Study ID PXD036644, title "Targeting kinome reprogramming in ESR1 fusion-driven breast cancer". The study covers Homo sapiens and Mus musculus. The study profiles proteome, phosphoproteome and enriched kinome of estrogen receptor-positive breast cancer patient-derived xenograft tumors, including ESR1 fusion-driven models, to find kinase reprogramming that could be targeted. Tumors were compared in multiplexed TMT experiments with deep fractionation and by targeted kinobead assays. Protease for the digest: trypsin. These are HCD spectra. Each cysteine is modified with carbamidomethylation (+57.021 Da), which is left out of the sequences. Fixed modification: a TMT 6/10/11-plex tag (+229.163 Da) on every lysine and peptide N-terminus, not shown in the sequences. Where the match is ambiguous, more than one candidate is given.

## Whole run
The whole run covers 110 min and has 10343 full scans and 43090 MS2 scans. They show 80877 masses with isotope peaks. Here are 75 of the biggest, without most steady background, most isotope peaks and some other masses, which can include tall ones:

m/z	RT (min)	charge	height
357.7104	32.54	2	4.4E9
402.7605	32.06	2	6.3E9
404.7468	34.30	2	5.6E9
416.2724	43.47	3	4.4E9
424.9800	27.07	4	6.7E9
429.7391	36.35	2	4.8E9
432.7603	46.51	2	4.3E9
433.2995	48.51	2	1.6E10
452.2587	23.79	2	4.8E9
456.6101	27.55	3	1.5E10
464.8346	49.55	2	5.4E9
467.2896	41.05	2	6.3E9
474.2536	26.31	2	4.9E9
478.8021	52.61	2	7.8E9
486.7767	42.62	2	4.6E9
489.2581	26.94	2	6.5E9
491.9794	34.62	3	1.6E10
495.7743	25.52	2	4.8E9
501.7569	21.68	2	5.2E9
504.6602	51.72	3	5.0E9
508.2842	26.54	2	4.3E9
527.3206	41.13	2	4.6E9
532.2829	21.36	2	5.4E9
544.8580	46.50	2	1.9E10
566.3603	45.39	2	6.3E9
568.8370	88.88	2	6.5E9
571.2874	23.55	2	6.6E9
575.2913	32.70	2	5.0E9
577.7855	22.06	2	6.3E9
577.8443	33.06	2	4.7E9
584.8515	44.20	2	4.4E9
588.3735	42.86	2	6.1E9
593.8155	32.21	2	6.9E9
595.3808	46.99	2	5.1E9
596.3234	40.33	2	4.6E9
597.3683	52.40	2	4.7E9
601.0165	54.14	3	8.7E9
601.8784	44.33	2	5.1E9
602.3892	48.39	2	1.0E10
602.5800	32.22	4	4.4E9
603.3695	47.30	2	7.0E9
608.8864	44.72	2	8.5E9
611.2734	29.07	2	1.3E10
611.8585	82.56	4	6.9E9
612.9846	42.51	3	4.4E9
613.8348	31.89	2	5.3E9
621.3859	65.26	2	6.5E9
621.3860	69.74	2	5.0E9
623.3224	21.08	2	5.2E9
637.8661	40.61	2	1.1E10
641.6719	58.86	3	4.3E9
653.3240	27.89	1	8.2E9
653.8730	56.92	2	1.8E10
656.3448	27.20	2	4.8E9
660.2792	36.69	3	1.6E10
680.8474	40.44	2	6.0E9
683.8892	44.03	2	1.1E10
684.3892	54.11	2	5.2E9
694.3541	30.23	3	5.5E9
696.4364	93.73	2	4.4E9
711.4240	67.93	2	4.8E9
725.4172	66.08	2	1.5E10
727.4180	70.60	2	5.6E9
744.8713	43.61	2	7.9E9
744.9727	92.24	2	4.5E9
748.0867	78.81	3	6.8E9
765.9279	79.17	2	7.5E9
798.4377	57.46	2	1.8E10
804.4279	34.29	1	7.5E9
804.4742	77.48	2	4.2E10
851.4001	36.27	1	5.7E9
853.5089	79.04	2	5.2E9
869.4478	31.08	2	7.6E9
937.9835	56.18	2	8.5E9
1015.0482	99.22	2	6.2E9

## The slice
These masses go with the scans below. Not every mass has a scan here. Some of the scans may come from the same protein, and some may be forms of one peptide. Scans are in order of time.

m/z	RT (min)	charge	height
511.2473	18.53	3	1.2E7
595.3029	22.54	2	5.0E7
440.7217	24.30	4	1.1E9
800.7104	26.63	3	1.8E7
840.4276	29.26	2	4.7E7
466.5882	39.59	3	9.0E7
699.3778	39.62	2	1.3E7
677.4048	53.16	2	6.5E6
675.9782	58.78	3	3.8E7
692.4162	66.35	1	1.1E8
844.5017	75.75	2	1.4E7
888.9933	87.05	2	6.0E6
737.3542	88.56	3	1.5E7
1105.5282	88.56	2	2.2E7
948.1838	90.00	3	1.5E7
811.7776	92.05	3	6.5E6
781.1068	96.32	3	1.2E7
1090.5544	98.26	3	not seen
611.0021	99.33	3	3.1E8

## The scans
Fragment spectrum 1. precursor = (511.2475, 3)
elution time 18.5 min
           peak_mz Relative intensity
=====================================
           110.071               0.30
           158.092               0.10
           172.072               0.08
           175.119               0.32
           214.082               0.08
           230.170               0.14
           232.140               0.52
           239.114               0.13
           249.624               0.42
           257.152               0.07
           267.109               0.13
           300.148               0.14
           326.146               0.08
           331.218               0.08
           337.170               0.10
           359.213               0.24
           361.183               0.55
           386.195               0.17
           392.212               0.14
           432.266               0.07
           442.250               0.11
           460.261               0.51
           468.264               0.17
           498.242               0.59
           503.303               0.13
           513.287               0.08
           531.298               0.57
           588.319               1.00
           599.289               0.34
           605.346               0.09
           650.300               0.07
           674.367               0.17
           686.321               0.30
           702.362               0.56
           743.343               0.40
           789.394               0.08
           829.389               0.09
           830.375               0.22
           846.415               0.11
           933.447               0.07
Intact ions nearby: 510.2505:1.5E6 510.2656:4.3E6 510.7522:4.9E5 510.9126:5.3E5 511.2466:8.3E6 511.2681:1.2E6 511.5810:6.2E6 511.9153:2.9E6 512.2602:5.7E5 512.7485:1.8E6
Matched peaks: 175.119 is y1 +R | 232.140 is y2 +G | 361.183 is y3 +E | 498.242 is y4 +H | 249.624 is y4^2 | 599.289 is y5 +T | 300.148 is y5^2 | 686.321 is y6 +S | 743.343 is y7 +G | 830.375 is y8 +S | 359.213 is b1 +E | 460.261 is b2 +T | 531.298 is b3 +A | 588.319 is b4 +G | 702.362 is b5 +N | 789.394 is b6 +S | 846.415 is b7 +G | 933.447 is b8 +S | 158.092 is y1-17 | 442.250 is b2-18 | 513.287 is b3-18 | 829.389 is b7-17 | 331.218 is a1 | 432.266 is a2 | 503.303 is a3 | 674.367 is a5 | 172.072 is int(GN) | 239.114 is int(TH) | 267.109 is int(HE) | 326.146 is int(STH) | 110.071 is Imm-H | 230.170 is tag ion
First choice: ETAGNSGSTHEGR, confident
From: Spermatogenesis-defective protein 39 homolog (VIPAS39, Q9H9C1, Homo sapiens)

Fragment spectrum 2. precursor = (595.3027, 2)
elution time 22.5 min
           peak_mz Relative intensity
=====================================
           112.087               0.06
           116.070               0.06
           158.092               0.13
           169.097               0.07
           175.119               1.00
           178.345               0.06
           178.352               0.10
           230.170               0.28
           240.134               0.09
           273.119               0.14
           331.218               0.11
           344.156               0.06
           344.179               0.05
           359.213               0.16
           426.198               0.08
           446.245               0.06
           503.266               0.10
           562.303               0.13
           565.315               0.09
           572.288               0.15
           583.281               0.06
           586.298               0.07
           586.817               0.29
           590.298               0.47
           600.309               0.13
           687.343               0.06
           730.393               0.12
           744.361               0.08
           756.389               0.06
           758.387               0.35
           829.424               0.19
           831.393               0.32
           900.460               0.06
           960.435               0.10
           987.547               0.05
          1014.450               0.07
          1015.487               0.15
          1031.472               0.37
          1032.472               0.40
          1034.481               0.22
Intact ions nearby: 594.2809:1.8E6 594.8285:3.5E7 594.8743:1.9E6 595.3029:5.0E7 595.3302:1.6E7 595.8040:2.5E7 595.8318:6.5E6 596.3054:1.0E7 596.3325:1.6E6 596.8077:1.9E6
Matched peaks: 175.119 is y1 +R | 600.309 is y6 | 744.361 is y8 +GS | 831.393 is y9 +S | 359.213 is b1 +E | 446.245 is b2 +S | 503.266 is b3 +G | 590.298 is b4 +S | 687.343 is b5 +P | 758.387 is b6 +A | 829.424 is b7 +A | 900.460 is b8 +A | 1015.487 is b9 +D | 158.092 is y1-17 | 273.119 is y2-17 | 344.156 is y3-17 | 583.281 is y6-17 | 572.288 is b4-18 | 331.218 is a1 | 562.303 is a4 | 730.393 is a6 | 586.298 is parent-18^2 | 169.097 is int(PA) | 240.134 is int(PAA) | 426.198 is int(PAAAD) | 112.087 is Imm-R-17 | 230.170 is tag ion
First choice: ESGSPAAADR, confident
From: Methionine-R-sulfoxide reductase B3, mitochondrial (Msrb3, Q8BU85, Mus musculus)

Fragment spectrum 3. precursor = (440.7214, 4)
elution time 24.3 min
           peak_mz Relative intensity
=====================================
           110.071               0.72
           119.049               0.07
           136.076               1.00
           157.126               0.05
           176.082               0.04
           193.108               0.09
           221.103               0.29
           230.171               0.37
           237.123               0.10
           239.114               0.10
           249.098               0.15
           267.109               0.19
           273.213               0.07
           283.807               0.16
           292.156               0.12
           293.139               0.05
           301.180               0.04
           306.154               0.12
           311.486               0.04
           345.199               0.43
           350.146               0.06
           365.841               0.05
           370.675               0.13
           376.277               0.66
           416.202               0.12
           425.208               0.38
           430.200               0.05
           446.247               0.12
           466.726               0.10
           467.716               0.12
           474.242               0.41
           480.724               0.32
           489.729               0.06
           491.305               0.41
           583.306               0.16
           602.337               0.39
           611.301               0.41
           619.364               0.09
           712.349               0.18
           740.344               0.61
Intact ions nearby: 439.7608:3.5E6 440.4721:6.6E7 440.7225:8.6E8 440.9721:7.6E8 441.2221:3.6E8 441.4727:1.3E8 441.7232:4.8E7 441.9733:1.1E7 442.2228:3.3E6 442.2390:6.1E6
Matched peaks: 376.277 is y1 +K | 491.305 is y2 +D | 619.364 is y3 +Q | 345.199 is b1 +D | 474.242 is b2 +E | 611.301 is b3 +H | 306.154 is b3^2 | 740.344 is b4 +E | 370.675 is b4^2 | 293.139 is b5^3 +H | 489.729 is b6^2 +T | 602.337 is y3-17 | 301.180 is y3-18^2 | 430.200 is b5-18^2 | 480.724 is b6-18^2 | 446.247 is a2 | 583.306 is a3 | 712.349 is a4 | 221.103 is int(HT-18) | 239.114 is int(HT) | 249.098 is int(EH-18) | 267.109 is int(EH) | 110.071 is Imm-H | 136.076 is Imm-Y | 230.171 is tag ion
First choice: DEHEHTYQDK, confident
From: Transmembrane 9 superfamily member 3 (TM9SF3, Q9HD45, Homo sapiens)

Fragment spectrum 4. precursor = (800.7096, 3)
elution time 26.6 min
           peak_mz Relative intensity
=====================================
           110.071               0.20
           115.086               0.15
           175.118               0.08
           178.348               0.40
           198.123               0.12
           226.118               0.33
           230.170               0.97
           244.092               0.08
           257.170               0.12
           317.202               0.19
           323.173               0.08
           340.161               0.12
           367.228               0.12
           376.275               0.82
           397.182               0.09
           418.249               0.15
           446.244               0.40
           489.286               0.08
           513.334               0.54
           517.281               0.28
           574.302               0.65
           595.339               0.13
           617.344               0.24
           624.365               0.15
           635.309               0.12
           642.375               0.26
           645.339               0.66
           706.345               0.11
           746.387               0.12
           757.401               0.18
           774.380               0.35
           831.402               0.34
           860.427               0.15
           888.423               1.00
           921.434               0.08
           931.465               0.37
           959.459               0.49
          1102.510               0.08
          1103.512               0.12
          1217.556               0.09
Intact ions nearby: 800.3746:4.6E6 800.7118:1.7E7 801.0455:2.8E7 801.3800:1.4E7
Matched peaks: 376.275 is y1 +K | 513.334 is y2 +H | 257.170 is y2^2 | 642.375 is y3 +E | 757.401 is y4 +D | 1102.510 is y7 +GCQ | 317.202 is b1 +S | 446.244 is b2 +E | 517.281 is b3 +A | 574.302 is b4 +G | 645.339 is b5 +A | 774.380 is b6 +E | 831.402 is b7 +G | 888.423 is b8 +G | 959.459 is b9 +A | 624.365 is y3-18 | 418.249 is a2 | 489.286 is a3 | 617.344 is a5 | 746.387 is a6 | 860.427 is a8 | 931.465 is a9 | 198.123 is int(PQ-28) | 226.118 is int(PQ) | 244.092 is int(QD) | 340.161 is int(PQN) | 397.182 is int(PQNG) | 110.071 is Imm-H | 230.170 is tag ion
First choice: SEAGAEGGAPQNGCQDEHK, confident
From: Adenylate cyclase type 9 (ADCY9, O60503, Homo sapiens)

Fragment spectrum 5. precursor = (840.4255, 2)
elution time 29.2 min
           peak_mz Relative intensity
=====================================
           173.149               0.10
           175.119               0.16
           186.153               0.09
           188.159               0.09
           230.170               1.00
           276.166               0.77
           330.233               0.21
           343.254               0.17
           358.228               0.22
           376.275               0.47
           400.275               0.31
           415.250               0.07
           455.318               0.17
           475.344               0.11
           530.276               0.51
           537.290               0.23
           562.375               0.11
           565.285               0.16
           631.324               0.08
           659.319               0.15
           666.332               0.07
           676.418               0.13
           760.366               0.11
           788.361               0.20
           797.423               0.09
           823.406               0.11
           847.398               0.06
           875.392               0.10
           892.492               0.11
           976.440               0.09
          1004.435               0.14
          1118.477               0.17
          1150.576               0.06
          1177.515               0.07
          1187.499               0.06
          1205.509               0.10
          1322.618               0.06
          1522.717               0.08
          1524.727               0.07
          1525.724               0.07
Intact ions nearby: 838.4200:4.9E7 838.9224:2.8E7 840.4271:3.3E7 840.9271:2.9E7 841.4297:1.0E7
Matched peaks: 376.275 is y1 +K | 475.344 is y2 +V | 562.375 is y3 +S | 676.418 is y4 +N | 892.492 is y6 +SE | 1150.576 is y8 +EE | 1322.618 is y10 +GD | 358.228 is b1 +Q | 415.250 is b2 +G | 530.276 is b3 +D | 659.319 is b4 +E | 788.361 is b5 +E | 875.392 is b6 +S | 1004.435 is b7 +E | 1118.477 is b8 +N | 1205.509 is b9 +S | 1187.499 is b9-18 | 330.233 is a1 | 631.324 is a4 | 760.366 is a5 | 847.398 is a6 | 976.440 is a7 | 1177.515 is a9 | 230.170 is tag ion
First choice: QGDEESENSVK, confident
From: Adenylate cyclase type 9 (ADCY9, O60503, Homo sapiens)

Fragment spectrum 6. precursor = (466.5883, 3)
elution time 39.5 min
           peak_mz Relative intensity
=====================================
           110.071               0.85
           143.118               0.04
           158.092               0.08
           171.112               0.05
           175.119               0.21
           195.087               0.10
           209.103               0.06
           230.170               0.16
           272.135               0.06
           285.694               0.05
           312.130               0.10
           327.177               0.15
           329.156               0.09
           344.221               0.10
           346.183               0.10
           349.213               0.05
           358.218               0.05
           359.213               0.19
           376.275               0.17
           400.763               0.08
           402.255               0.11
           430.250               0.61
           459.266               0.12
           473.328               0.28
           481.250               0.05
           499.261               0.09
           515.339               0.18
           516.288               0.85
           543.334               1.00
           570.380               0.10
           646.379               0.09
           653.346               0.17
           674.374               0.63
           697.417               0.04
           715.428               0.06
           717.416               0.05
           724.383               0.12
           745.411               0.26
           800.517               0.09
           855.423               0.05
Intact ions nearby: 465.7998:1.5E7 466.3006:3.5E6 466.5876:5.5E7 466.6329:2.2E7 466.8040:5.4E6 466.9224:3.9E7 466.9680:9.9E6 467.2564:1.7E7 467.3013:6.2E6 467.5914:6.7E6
Matched peaks: 175.119 is y1 +R | 346.183 is y3 +GN | 459.266 is y4 +L | 516.288 is y5 +G | 653.346 is y6 +H | 327.177 is y6^2 | 724.383 is y7 +A | 855.423 is y8 +M | 359.213 is b1 +E | 430.250 is b2 +A | 543.334 is b3 +L | 674.374 is b4 +M | 745.411 is b5 +A | 158.092 is y1-17 | 272.135 is y2-17 | 329.156 is y3-17 | 499.261 is y5-17 | 402.255 is a2 | 515.339 is a3 | 646.379 is a4 | 717.416 is a5 | 143.118 is int(GL-28) | 171.112 is int(GL) | 195.087 is int(HG) | 209.103 is int(AH) | 110.071 is Imm-H | 230.170 is tag ion
First choice: EALMAHGLGNR, confident
From: Delta-aminolevulinic acid dehydratase (ALAD, P13716, Homo sapiens)

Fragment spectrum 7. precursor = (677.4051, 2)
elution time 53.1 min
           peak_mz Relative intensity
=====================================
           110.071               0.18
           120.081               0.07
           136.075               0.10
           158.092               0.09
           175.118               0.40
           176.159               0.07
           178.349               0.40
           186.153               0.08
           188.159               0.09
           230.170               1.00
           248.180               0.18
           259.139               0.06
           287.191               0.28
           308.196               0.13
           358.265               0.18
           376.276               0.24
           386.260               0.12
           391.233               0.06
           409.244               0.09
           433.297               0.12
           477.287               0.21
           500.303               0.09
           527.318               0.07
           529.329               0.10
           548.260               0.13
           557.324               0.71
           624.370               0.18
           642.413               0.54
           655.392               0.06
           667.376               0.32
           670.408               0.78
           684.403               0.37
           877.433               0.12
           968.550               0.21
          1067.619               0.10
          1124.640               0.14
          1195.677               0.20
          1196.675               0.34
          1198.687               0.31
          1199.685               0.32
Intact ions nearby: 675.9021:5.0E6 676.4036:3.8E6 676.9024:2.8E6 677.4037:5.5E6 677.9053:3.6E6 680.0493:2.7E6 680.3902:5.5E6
Matched peaks: 175.118 is y1 +R | 684.403 is y6 | 968.550 is y10 | 1067.619 is y11 +V | 287.191 is b1 +G | 386.260 is b2 +V | 500.303 is b4 +GG | 557.324 is b5 +G | 670.408 is b6 +I | 158.092 is y1-17 | 259.139 is y2-17 | 667.376 is y6-17 | 358.265 is a2 | 529.329 is a5 | 642.413 is a6 | 308.196 is int(IPP) | 409.244 is int(PPIT) | 230.170 is tag ion
First choice: GVGGGIPPITTR, confident
From: Plexin-B1 (PLXNB1, O43157, Homo sapiens)

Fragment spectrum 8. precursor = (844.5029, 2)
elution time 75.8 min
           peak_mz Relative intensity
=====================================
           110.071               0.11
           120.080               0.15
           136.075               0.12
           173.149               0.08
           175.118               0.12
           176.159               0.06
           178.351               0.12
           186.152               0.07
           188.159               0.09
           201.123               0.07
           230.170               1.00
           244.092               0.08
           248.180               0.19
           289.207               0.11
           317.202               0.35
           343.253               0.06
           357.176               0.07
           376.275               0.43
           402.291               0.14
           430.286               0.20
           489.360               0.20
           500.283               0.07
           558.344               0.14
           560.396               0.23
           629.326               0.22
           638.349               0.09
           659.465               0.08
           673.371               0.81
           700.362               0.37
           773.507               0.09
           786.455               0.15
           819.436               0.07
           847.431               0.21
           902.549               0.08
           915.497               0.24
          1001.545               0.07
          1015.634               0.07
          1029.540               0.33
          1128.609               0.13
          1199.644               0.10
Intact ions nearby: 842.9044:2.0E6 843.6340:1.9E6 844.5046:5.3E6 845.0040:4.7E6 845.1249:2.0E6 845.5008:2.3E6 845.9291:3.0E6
Matched peaks: 376.275 is y1 +K | 489.360 is y2 +L | 560.396 is y3 +A | 659.465 is y4 +V | 773.507 is y5 +N | 902.549 is y6 +E | 1015.634 is y7 +I | 317.202 is b1 +S | 430.286 is b2 +I | 558.344 is b3 +Q | 673.371 is b4 +D | 786.455 is b5 +I | 915.497 is b6 +E | 1029.540 is b7 +N | 1128.609 is b8 +V | 1199.644 is b9 +A | 289.207 is a1 | 402.291 is a2 | 1001.545 is a7 | 244.092 is int(QD) | 357.176 is int(IQD) | 230.170 is tag ion
First choice: SIQDIENVALK, confident
From: Calcitonin gene-related peptide type 1 receptor (Calcrl, Q9R1W5, Mus musculus)

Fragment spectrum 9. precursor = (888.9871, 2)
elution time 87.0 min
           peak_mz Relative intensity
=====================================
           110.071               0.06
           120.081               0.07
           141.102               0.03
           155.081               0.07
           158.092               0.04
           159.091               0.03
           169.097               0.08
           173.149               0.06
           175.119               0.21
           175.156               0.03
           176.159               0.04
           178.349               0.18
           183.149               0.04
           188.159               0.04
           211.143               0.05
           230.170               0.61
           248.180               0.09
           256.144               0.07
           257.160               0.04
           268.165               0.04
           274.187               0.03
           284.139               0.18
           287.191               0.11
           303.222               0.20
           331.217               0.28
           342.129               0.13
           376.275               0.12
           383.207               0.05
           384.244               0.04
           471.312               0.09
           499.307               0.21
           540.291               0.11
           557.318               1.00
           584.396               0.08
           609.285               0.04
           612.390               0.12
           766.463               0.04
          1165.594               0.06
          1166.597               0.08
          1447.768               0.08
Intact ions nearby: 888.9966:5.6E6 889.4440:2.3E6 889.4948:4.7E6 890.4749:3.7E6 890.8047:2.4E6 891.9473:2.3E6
Matched peaks: 175.119 is y1 +R | 274.187 is y2 +V | 557.318 is y4 +PW | 1165.594 is y10 | 331.217 is b1 +T | 499.307 is b3 +PA | 612.390 is b4 +L | 766.463 is b6 +PG | 158.092 is y1-17 | 257.160 is y2-17 | 540.291 is y4-17 | 303.222 is a1 | 471.312 is a3 | 584.396 is a4 | 141.102 is int(PA-28) | 155.081 is int(PG) | 169.097 is int(PA) | 183.149 is int(LP-28) | 211.143 is int(LP) | 256.144 is int(PW-28) | 268.165 is int(LPG) | 284.139 is int(PW) | 342.129 is int(PED) | 383.207 is int(PWV) | 609.285 is int(PGLPED) | 159.091 is Imm-W | 230.170 is tag ion
First choice: TPALPGLPEDPWVR, fairly confident
From: Plexin-B1 (PLXNB1, O43157, Homo sapiens)

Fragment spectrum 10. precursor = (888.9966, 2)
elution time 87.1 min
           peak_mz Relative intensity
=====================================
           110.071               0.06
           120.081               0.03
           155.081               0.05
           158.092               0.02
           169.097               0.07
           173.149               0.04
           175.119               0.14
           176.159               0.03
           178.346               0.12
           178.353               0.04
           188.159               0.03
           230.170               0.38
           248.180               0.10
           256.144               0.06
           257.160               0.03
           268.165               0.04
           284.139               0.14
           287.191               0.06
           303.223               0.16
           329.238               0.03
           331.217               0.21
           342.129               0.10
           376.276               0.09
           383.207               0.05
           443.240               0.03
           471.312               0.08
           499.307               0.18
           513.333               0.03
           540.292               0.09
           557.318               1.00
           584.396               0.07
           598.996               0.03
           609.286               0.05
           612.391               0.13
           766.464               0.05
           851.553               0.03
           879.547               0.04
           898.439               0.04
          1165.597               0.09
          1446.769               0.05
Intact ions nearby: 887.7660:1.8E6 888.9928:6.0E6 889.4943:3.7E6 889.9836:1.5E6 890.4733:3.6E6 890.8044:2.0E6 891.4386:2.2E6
Same precursor as scan 9 and at about the same time. Recurring here: scan 9's b1, b3, b4, b6, y1, y4 and y10.
Matched peaks: 175.119 is y1 +R | 557.318 is y4 +PWV | 898.439 is y7 +PED | 1165.597 is y10 +PGL | 1446.769 is y13 +PAL | 331.217 is b1 +T | 499.307 is b3 +PA | 612.391 is b4 +L | 766.464 is b6 +PG | 879.547 is b7 +L | 158.092 is y1-17 | 257.160 is y2-17 | 443.240 is y3-17 | 540.292 is y4-17 | 303.223 is a1 | 471.312 is a3 | 584.396 is a4 | 851.553 is a7 | 155.081 is int(PG) | 169.097 is int(PA) | 256.144 is int(PW-28) | 268.165 is int(LPG) | 284.139 is int(PW) | 342.129 is int(PED) | 383.207 is int(PWV) | 609.286 is int(PGLPED) | 230.170 is tag ion
First choice: TPALPGLPEDPWVR, confident
From: Plexin-B1 (PLXNB1, O43157, Homo sapiens)

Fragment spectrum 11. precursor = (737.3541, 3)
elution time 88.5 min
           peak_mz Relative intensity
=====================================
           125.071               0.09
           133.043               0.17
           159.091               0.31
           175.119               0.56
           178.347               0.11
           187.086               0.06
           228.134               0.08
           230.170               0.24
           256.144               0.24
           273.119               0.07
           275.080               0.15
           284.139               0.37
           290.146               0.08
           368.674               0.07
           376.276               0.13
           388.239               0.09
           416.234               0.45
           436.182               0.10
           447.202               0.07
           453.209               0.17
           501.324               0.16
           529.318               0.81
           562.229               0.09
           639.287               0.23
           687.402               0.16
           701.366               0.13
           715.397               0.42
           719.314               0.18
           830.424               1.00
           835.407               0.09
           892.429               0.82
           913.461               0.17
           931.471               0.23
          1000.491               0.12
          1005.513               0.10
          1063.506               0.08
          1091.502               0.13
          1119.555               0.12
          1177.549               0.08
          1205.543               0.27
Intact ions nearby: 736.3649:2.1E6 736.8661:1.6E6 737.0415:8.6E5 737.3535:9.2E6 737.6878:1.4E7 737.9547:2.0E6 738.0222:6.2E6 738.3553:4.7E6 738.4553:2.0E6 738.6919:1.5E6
Matched peaks: 175.119 is y1 +R | 290.146 is y2 +D | 453.209 is y3 +Y | 639.287 is y4 +W | 368.674 is y5^2 +P | 835.407 is y6 +V | 892.429 is y7 +G | 1005.513 is y8 +I | 1119.555 is y9 +N | 416.234 is b2 +GE | 529.318 is b3 +L | 715.397 is b4 +W | 830.424 is b5 +D | 931.471 is b6 +T | 1091.502 is b7 +C | 1205.543 is b8 +N | 273.119 is y2-17 | 436.182 is y3-17 | 719.314 is y5-17 | 913.461 is b6-18 | 388.239 is a2 | 501.324 is a3 | 687.402 is a4 | 1063.506 is a7 | 1177.549 is a8 | 228.134 is int(NI) | 256.144 is int(PW-28) | 275.080 is int(CN) | 284.139 is int(PW) | 447.202 is int(PWY) | 562.229 is int(PWYD) | 133.043 is Imm-C(cam) | 159.091 is Imm-W | 230.170 is tag ion
First choice: GELWDTCNIGVPWYDR, confident
From: Glycogen [starch] synthase, muscle (GYS1, P13807, Homo sapiens)

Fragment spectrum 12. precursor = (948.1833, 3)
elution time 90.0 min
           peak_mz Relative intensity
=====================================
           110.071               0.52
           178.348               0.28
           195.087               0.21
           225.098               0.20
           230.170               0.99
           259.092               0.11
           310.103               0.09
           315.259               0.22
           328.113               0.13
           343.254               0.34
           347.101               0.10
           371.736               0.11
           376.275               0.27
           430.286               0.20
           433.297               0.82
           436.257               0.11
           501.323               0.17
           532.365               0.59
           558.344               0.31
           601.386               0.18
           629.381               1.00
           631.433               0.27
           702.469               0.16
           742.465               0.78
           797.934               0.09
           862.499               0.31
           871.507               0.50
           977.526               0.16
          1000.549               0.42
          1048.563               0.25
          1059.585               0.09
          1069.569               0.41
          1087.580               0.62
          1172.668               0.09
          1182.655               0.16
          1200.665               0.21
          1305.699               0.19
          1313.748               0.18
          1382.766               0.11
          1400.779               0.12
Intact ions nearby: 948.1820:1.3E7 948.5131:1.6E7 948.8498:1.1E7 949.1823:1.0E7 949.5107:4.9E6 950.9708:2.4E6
Matched peaks: 376.275 is y1 +K | 433.297 is y2 +G | 532.365 is y3 +V | 631.433 is y4 +V | 702.469 is y5 +A | 862.499 is y6 +C | 977.526 is y7 +D | 1048.563 is y8 +A | 1305.699 is y11 +GTV | 343.254 is b1 +I | 430.286 is b2 +S | 501.323 is b3 +A | 558.344 is b4 +G | 629.381 is b5 +A | 742.465 is b6 +I | 871.507 is b7 +E | 1000.549 is b8 +E | 1087.580 is b9 +S | 1200.665 is b10 +I | 1313.748 is b11 +L | 1400.779 is b12 +S | 797.934 is b14^2 +HG | 1069.569 is b9-18 | 1182.655 is b10-18 | 1382.766 is b12-18 | 315.259 is a1 | 601.386 is a5 | 1059.585 is a9 | 1172.668 is a10 | 195.087 is int(HG) | 225.098 is int(SH) | 259.092 is int(EE) | 347.101 is int(ADC) | 110.071 is Imm-H | 230.170 is tag ion
First choice: ISAGAIEESILSHGTVADCAVVGK, confident
From: Acyl-CoA synthetase short-chain family member 3, mitochondrial (ACSS3, Q9H6R3, Homo sapiens)

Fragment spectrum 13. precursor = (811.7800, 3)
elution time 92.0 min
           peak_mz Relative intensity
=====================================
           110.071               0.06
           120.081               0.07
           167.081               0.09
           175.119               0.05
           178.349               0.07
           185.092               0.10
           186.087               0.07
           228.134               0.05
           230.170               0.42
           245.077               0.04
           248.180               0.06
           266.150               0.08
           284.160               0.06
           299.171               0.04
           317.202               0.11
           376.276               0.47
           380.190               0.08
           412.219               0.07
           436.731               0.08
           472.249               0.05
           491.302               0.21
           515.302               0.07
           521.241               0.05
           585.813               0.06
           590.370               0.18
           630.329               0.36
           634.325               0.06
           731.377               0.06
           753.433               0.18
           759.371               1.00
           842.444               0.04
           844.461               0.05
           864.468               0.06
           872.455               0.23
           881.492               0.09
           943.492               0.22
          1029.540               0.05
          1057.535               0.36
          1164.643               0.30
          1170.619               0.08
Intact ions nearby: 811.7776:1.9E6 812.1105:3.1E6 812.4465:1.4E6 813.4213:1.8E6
Matched peaks: 376.276 is y1 +K | 491.302 is y2 +D | 590.370 is y3 +V | 753.433 is y4 +Y | 881.492 is y5 +Q | 1164.643 is y8 +PSV | 317.202 is b1 +S | 515.302 is b3 +PT | 630.329 is b4 +D | 759.371 is b5 +E | 872.455 is b6 +I | 943.492 is b7 +A | 1057.535 is b8 +N | 1170.619 is b9 +L | 864.468 is y5-17 | 731.377 is a5 | 844.461 is a6 | 1029.540 is a8 | 167.081 is int(PS-18) | 185.092 is int(PS) | 186.087 is int(AN) | 228.134 is int(NL) | 245.077 is int(DE) | 266.150 is int(VPS-18) | 284.160 is int(VPS) | 299.171 is int(IAN) | 412.219 is int(PSVQ) | 230.170 is tag ion
First choice: SPTDEIANLVPSVQYVDK, confident
From: Adenylate cyclase type 9 (ADCY9, O60503, Homo sapiens)

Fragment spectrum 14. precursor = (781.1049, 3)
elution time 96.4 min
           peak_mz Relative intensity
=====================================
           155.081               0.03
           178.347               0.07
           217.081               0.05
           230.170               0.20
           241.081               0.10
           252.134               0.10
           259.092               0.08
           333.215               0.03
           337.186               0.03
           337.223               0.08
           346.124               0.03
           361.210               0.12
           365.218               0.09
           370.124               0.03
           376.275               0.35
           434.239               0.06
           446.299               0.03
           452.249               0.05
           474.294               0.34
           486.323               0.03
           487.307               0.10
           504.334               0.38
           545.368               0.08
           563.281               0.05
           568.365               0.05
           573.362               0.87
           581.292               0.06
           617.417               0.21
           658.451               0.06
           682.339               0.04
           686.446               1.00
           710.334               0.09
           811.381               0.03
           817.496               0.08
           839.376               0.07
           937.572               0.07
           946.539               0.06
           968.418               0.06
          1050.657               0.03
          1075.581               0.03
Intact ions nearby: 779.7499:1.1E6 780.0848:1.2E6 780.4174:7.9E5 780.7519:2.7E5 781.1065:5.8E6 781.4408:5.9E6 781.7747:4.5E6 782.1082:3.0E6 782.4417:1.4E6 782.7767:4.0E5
Matched peaks: 376.275 is y1 +K | 504.334 is y2 +Q | 617.417 is y3 +L | 817.496 is y5 +EA | 946.539 is y6 +E | 1075.581 is y7 +E | 361.210 is b1 +M | 474.294 is b2 +L | 573.362 is b3 +V | 686.446 is b4 +I | 937.572 is b7 +PPG | 1050.657 is b8 +L | 486.323 is y2-18 | 487.307 is y2-17 | 333.215 is a1 | 446.299 is a2 | 545.368 is a3 | 658.451 is a4 | 155.081 is int(PG) | 217.081 is int(SE) | 241.081 is int(EE-18) | 252.134 is int(PPG) | 259.092 is int(EE) | 346.124 is int(SEE) | 365.218 is int(IPPG) | 452.249 is int(PPGLS) | 581.292 is int(PPGLSE) | 230.170 is tag ion
First choice: MLVIPPGLSEEEEALQK, confident
From: Negative elongation factor E (NELFE, P18615, Homo sapiens)

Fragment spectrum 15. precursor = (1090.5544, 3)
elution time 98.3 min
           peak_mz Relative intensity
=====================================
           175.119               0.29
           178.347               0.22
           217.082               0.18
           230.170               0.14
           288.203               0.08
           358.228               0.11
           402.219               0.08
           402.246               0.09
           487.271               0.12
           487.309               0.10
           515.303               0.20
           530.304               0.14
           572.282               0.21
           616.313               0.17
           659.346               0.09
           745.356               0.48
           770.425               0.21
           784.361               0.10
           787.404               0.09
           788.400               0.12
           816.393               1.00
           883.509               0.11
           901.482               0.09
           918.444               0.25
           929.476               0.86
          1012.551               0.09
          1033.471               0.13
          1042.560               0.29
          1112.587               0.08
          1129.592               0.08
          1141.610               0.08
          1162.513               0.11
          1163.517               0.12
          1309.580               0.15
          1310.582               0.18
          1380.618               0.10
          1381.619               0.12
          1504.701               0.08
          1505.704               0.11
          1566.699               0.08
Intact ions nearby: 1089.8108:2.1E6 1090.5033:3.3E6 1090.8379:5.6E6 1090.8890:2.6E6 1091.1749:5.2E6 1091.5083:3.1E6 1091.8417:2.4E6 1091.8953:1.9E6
Matched peaks: 175.119 is y1 +R | 572.282 is y4 +SYF | 784.361 is y6 +PD | 402.219 is b2 +DG | 515.303 is b3 +L | 770.425 is b6 +PSA | 883.509 is b7 +L | 1012.551 is b8 +E | 918.444 is y15-18^2 | 487.309 is a3 | 230.170 is tag ion
First choice: DGLPSALEQLYLEHNNVYTVPDSYFR, fairly confident
From: Fibromodulin (Fmod, P50608, Mus musculus)

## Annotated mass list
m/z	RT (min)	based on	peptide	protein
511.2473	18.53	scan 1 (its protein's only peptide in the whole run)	ETAGNSGSTHEGR	VIPAS39 (rests on one peptide)
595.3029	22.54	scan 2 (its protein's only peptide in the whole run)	ESGSPAAADR	Msrb3 (rests on one peptide)
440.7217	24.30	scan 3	DEHEHTYQDK	TM9SF3
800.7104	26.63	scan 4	SEAGAEGGAPQNGCQDEHK	ADCY9
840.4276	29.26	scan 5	QGDEESENSVK	ADCY9
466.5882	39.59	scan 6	EALMAHGLGNR	ALAD
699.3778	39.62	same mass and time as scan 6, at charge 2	EALMAHGLGNR	ALAD
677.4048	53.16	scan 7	GVGGGIPPITTR	PLXNB1
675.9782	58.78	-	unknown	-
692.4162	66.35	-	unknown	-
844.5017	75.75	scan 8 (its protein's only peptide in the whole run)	SIQDIENVALK	Calcrl (rests on one peptide)
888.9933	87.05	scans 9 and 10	TPALPGLPEDPWVR	PLXNB1
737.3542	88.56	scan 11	GELWDTCNIGVPWYDR	GYS1
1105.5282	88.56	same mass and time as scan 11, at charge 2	GELWDTCNIGVPWYDR	GYS1
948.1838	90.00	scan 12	ISAGAIEESILSHGTVADCAVVGK	ACSS3
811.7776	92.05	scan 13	SPTDEIANLVPSVQYVDK	ADCY9
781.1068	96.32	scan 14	MLVIPPGLSEEEEALQK	NELFE
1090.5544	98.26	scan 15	DGLPSALEQLYLEHNNVYTVPDSYFR	Fmod
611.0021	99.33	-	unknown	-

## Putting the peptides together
- Scans 4, 5 and 13: 3 peptides of Adenylate cyclase type 9 (ADCY9, O60503, Homo sapiens). These scans cover residues 349-359, 641-659 and 1273-1290 of its 1353 residues.
- Scans 7, 9 and 10: 2 peptides of Plexin-B1 (PLXNB1, O43157, Homo sapiens). These scans cover residues 176-187 and 1339-1352 of its 2135 residues.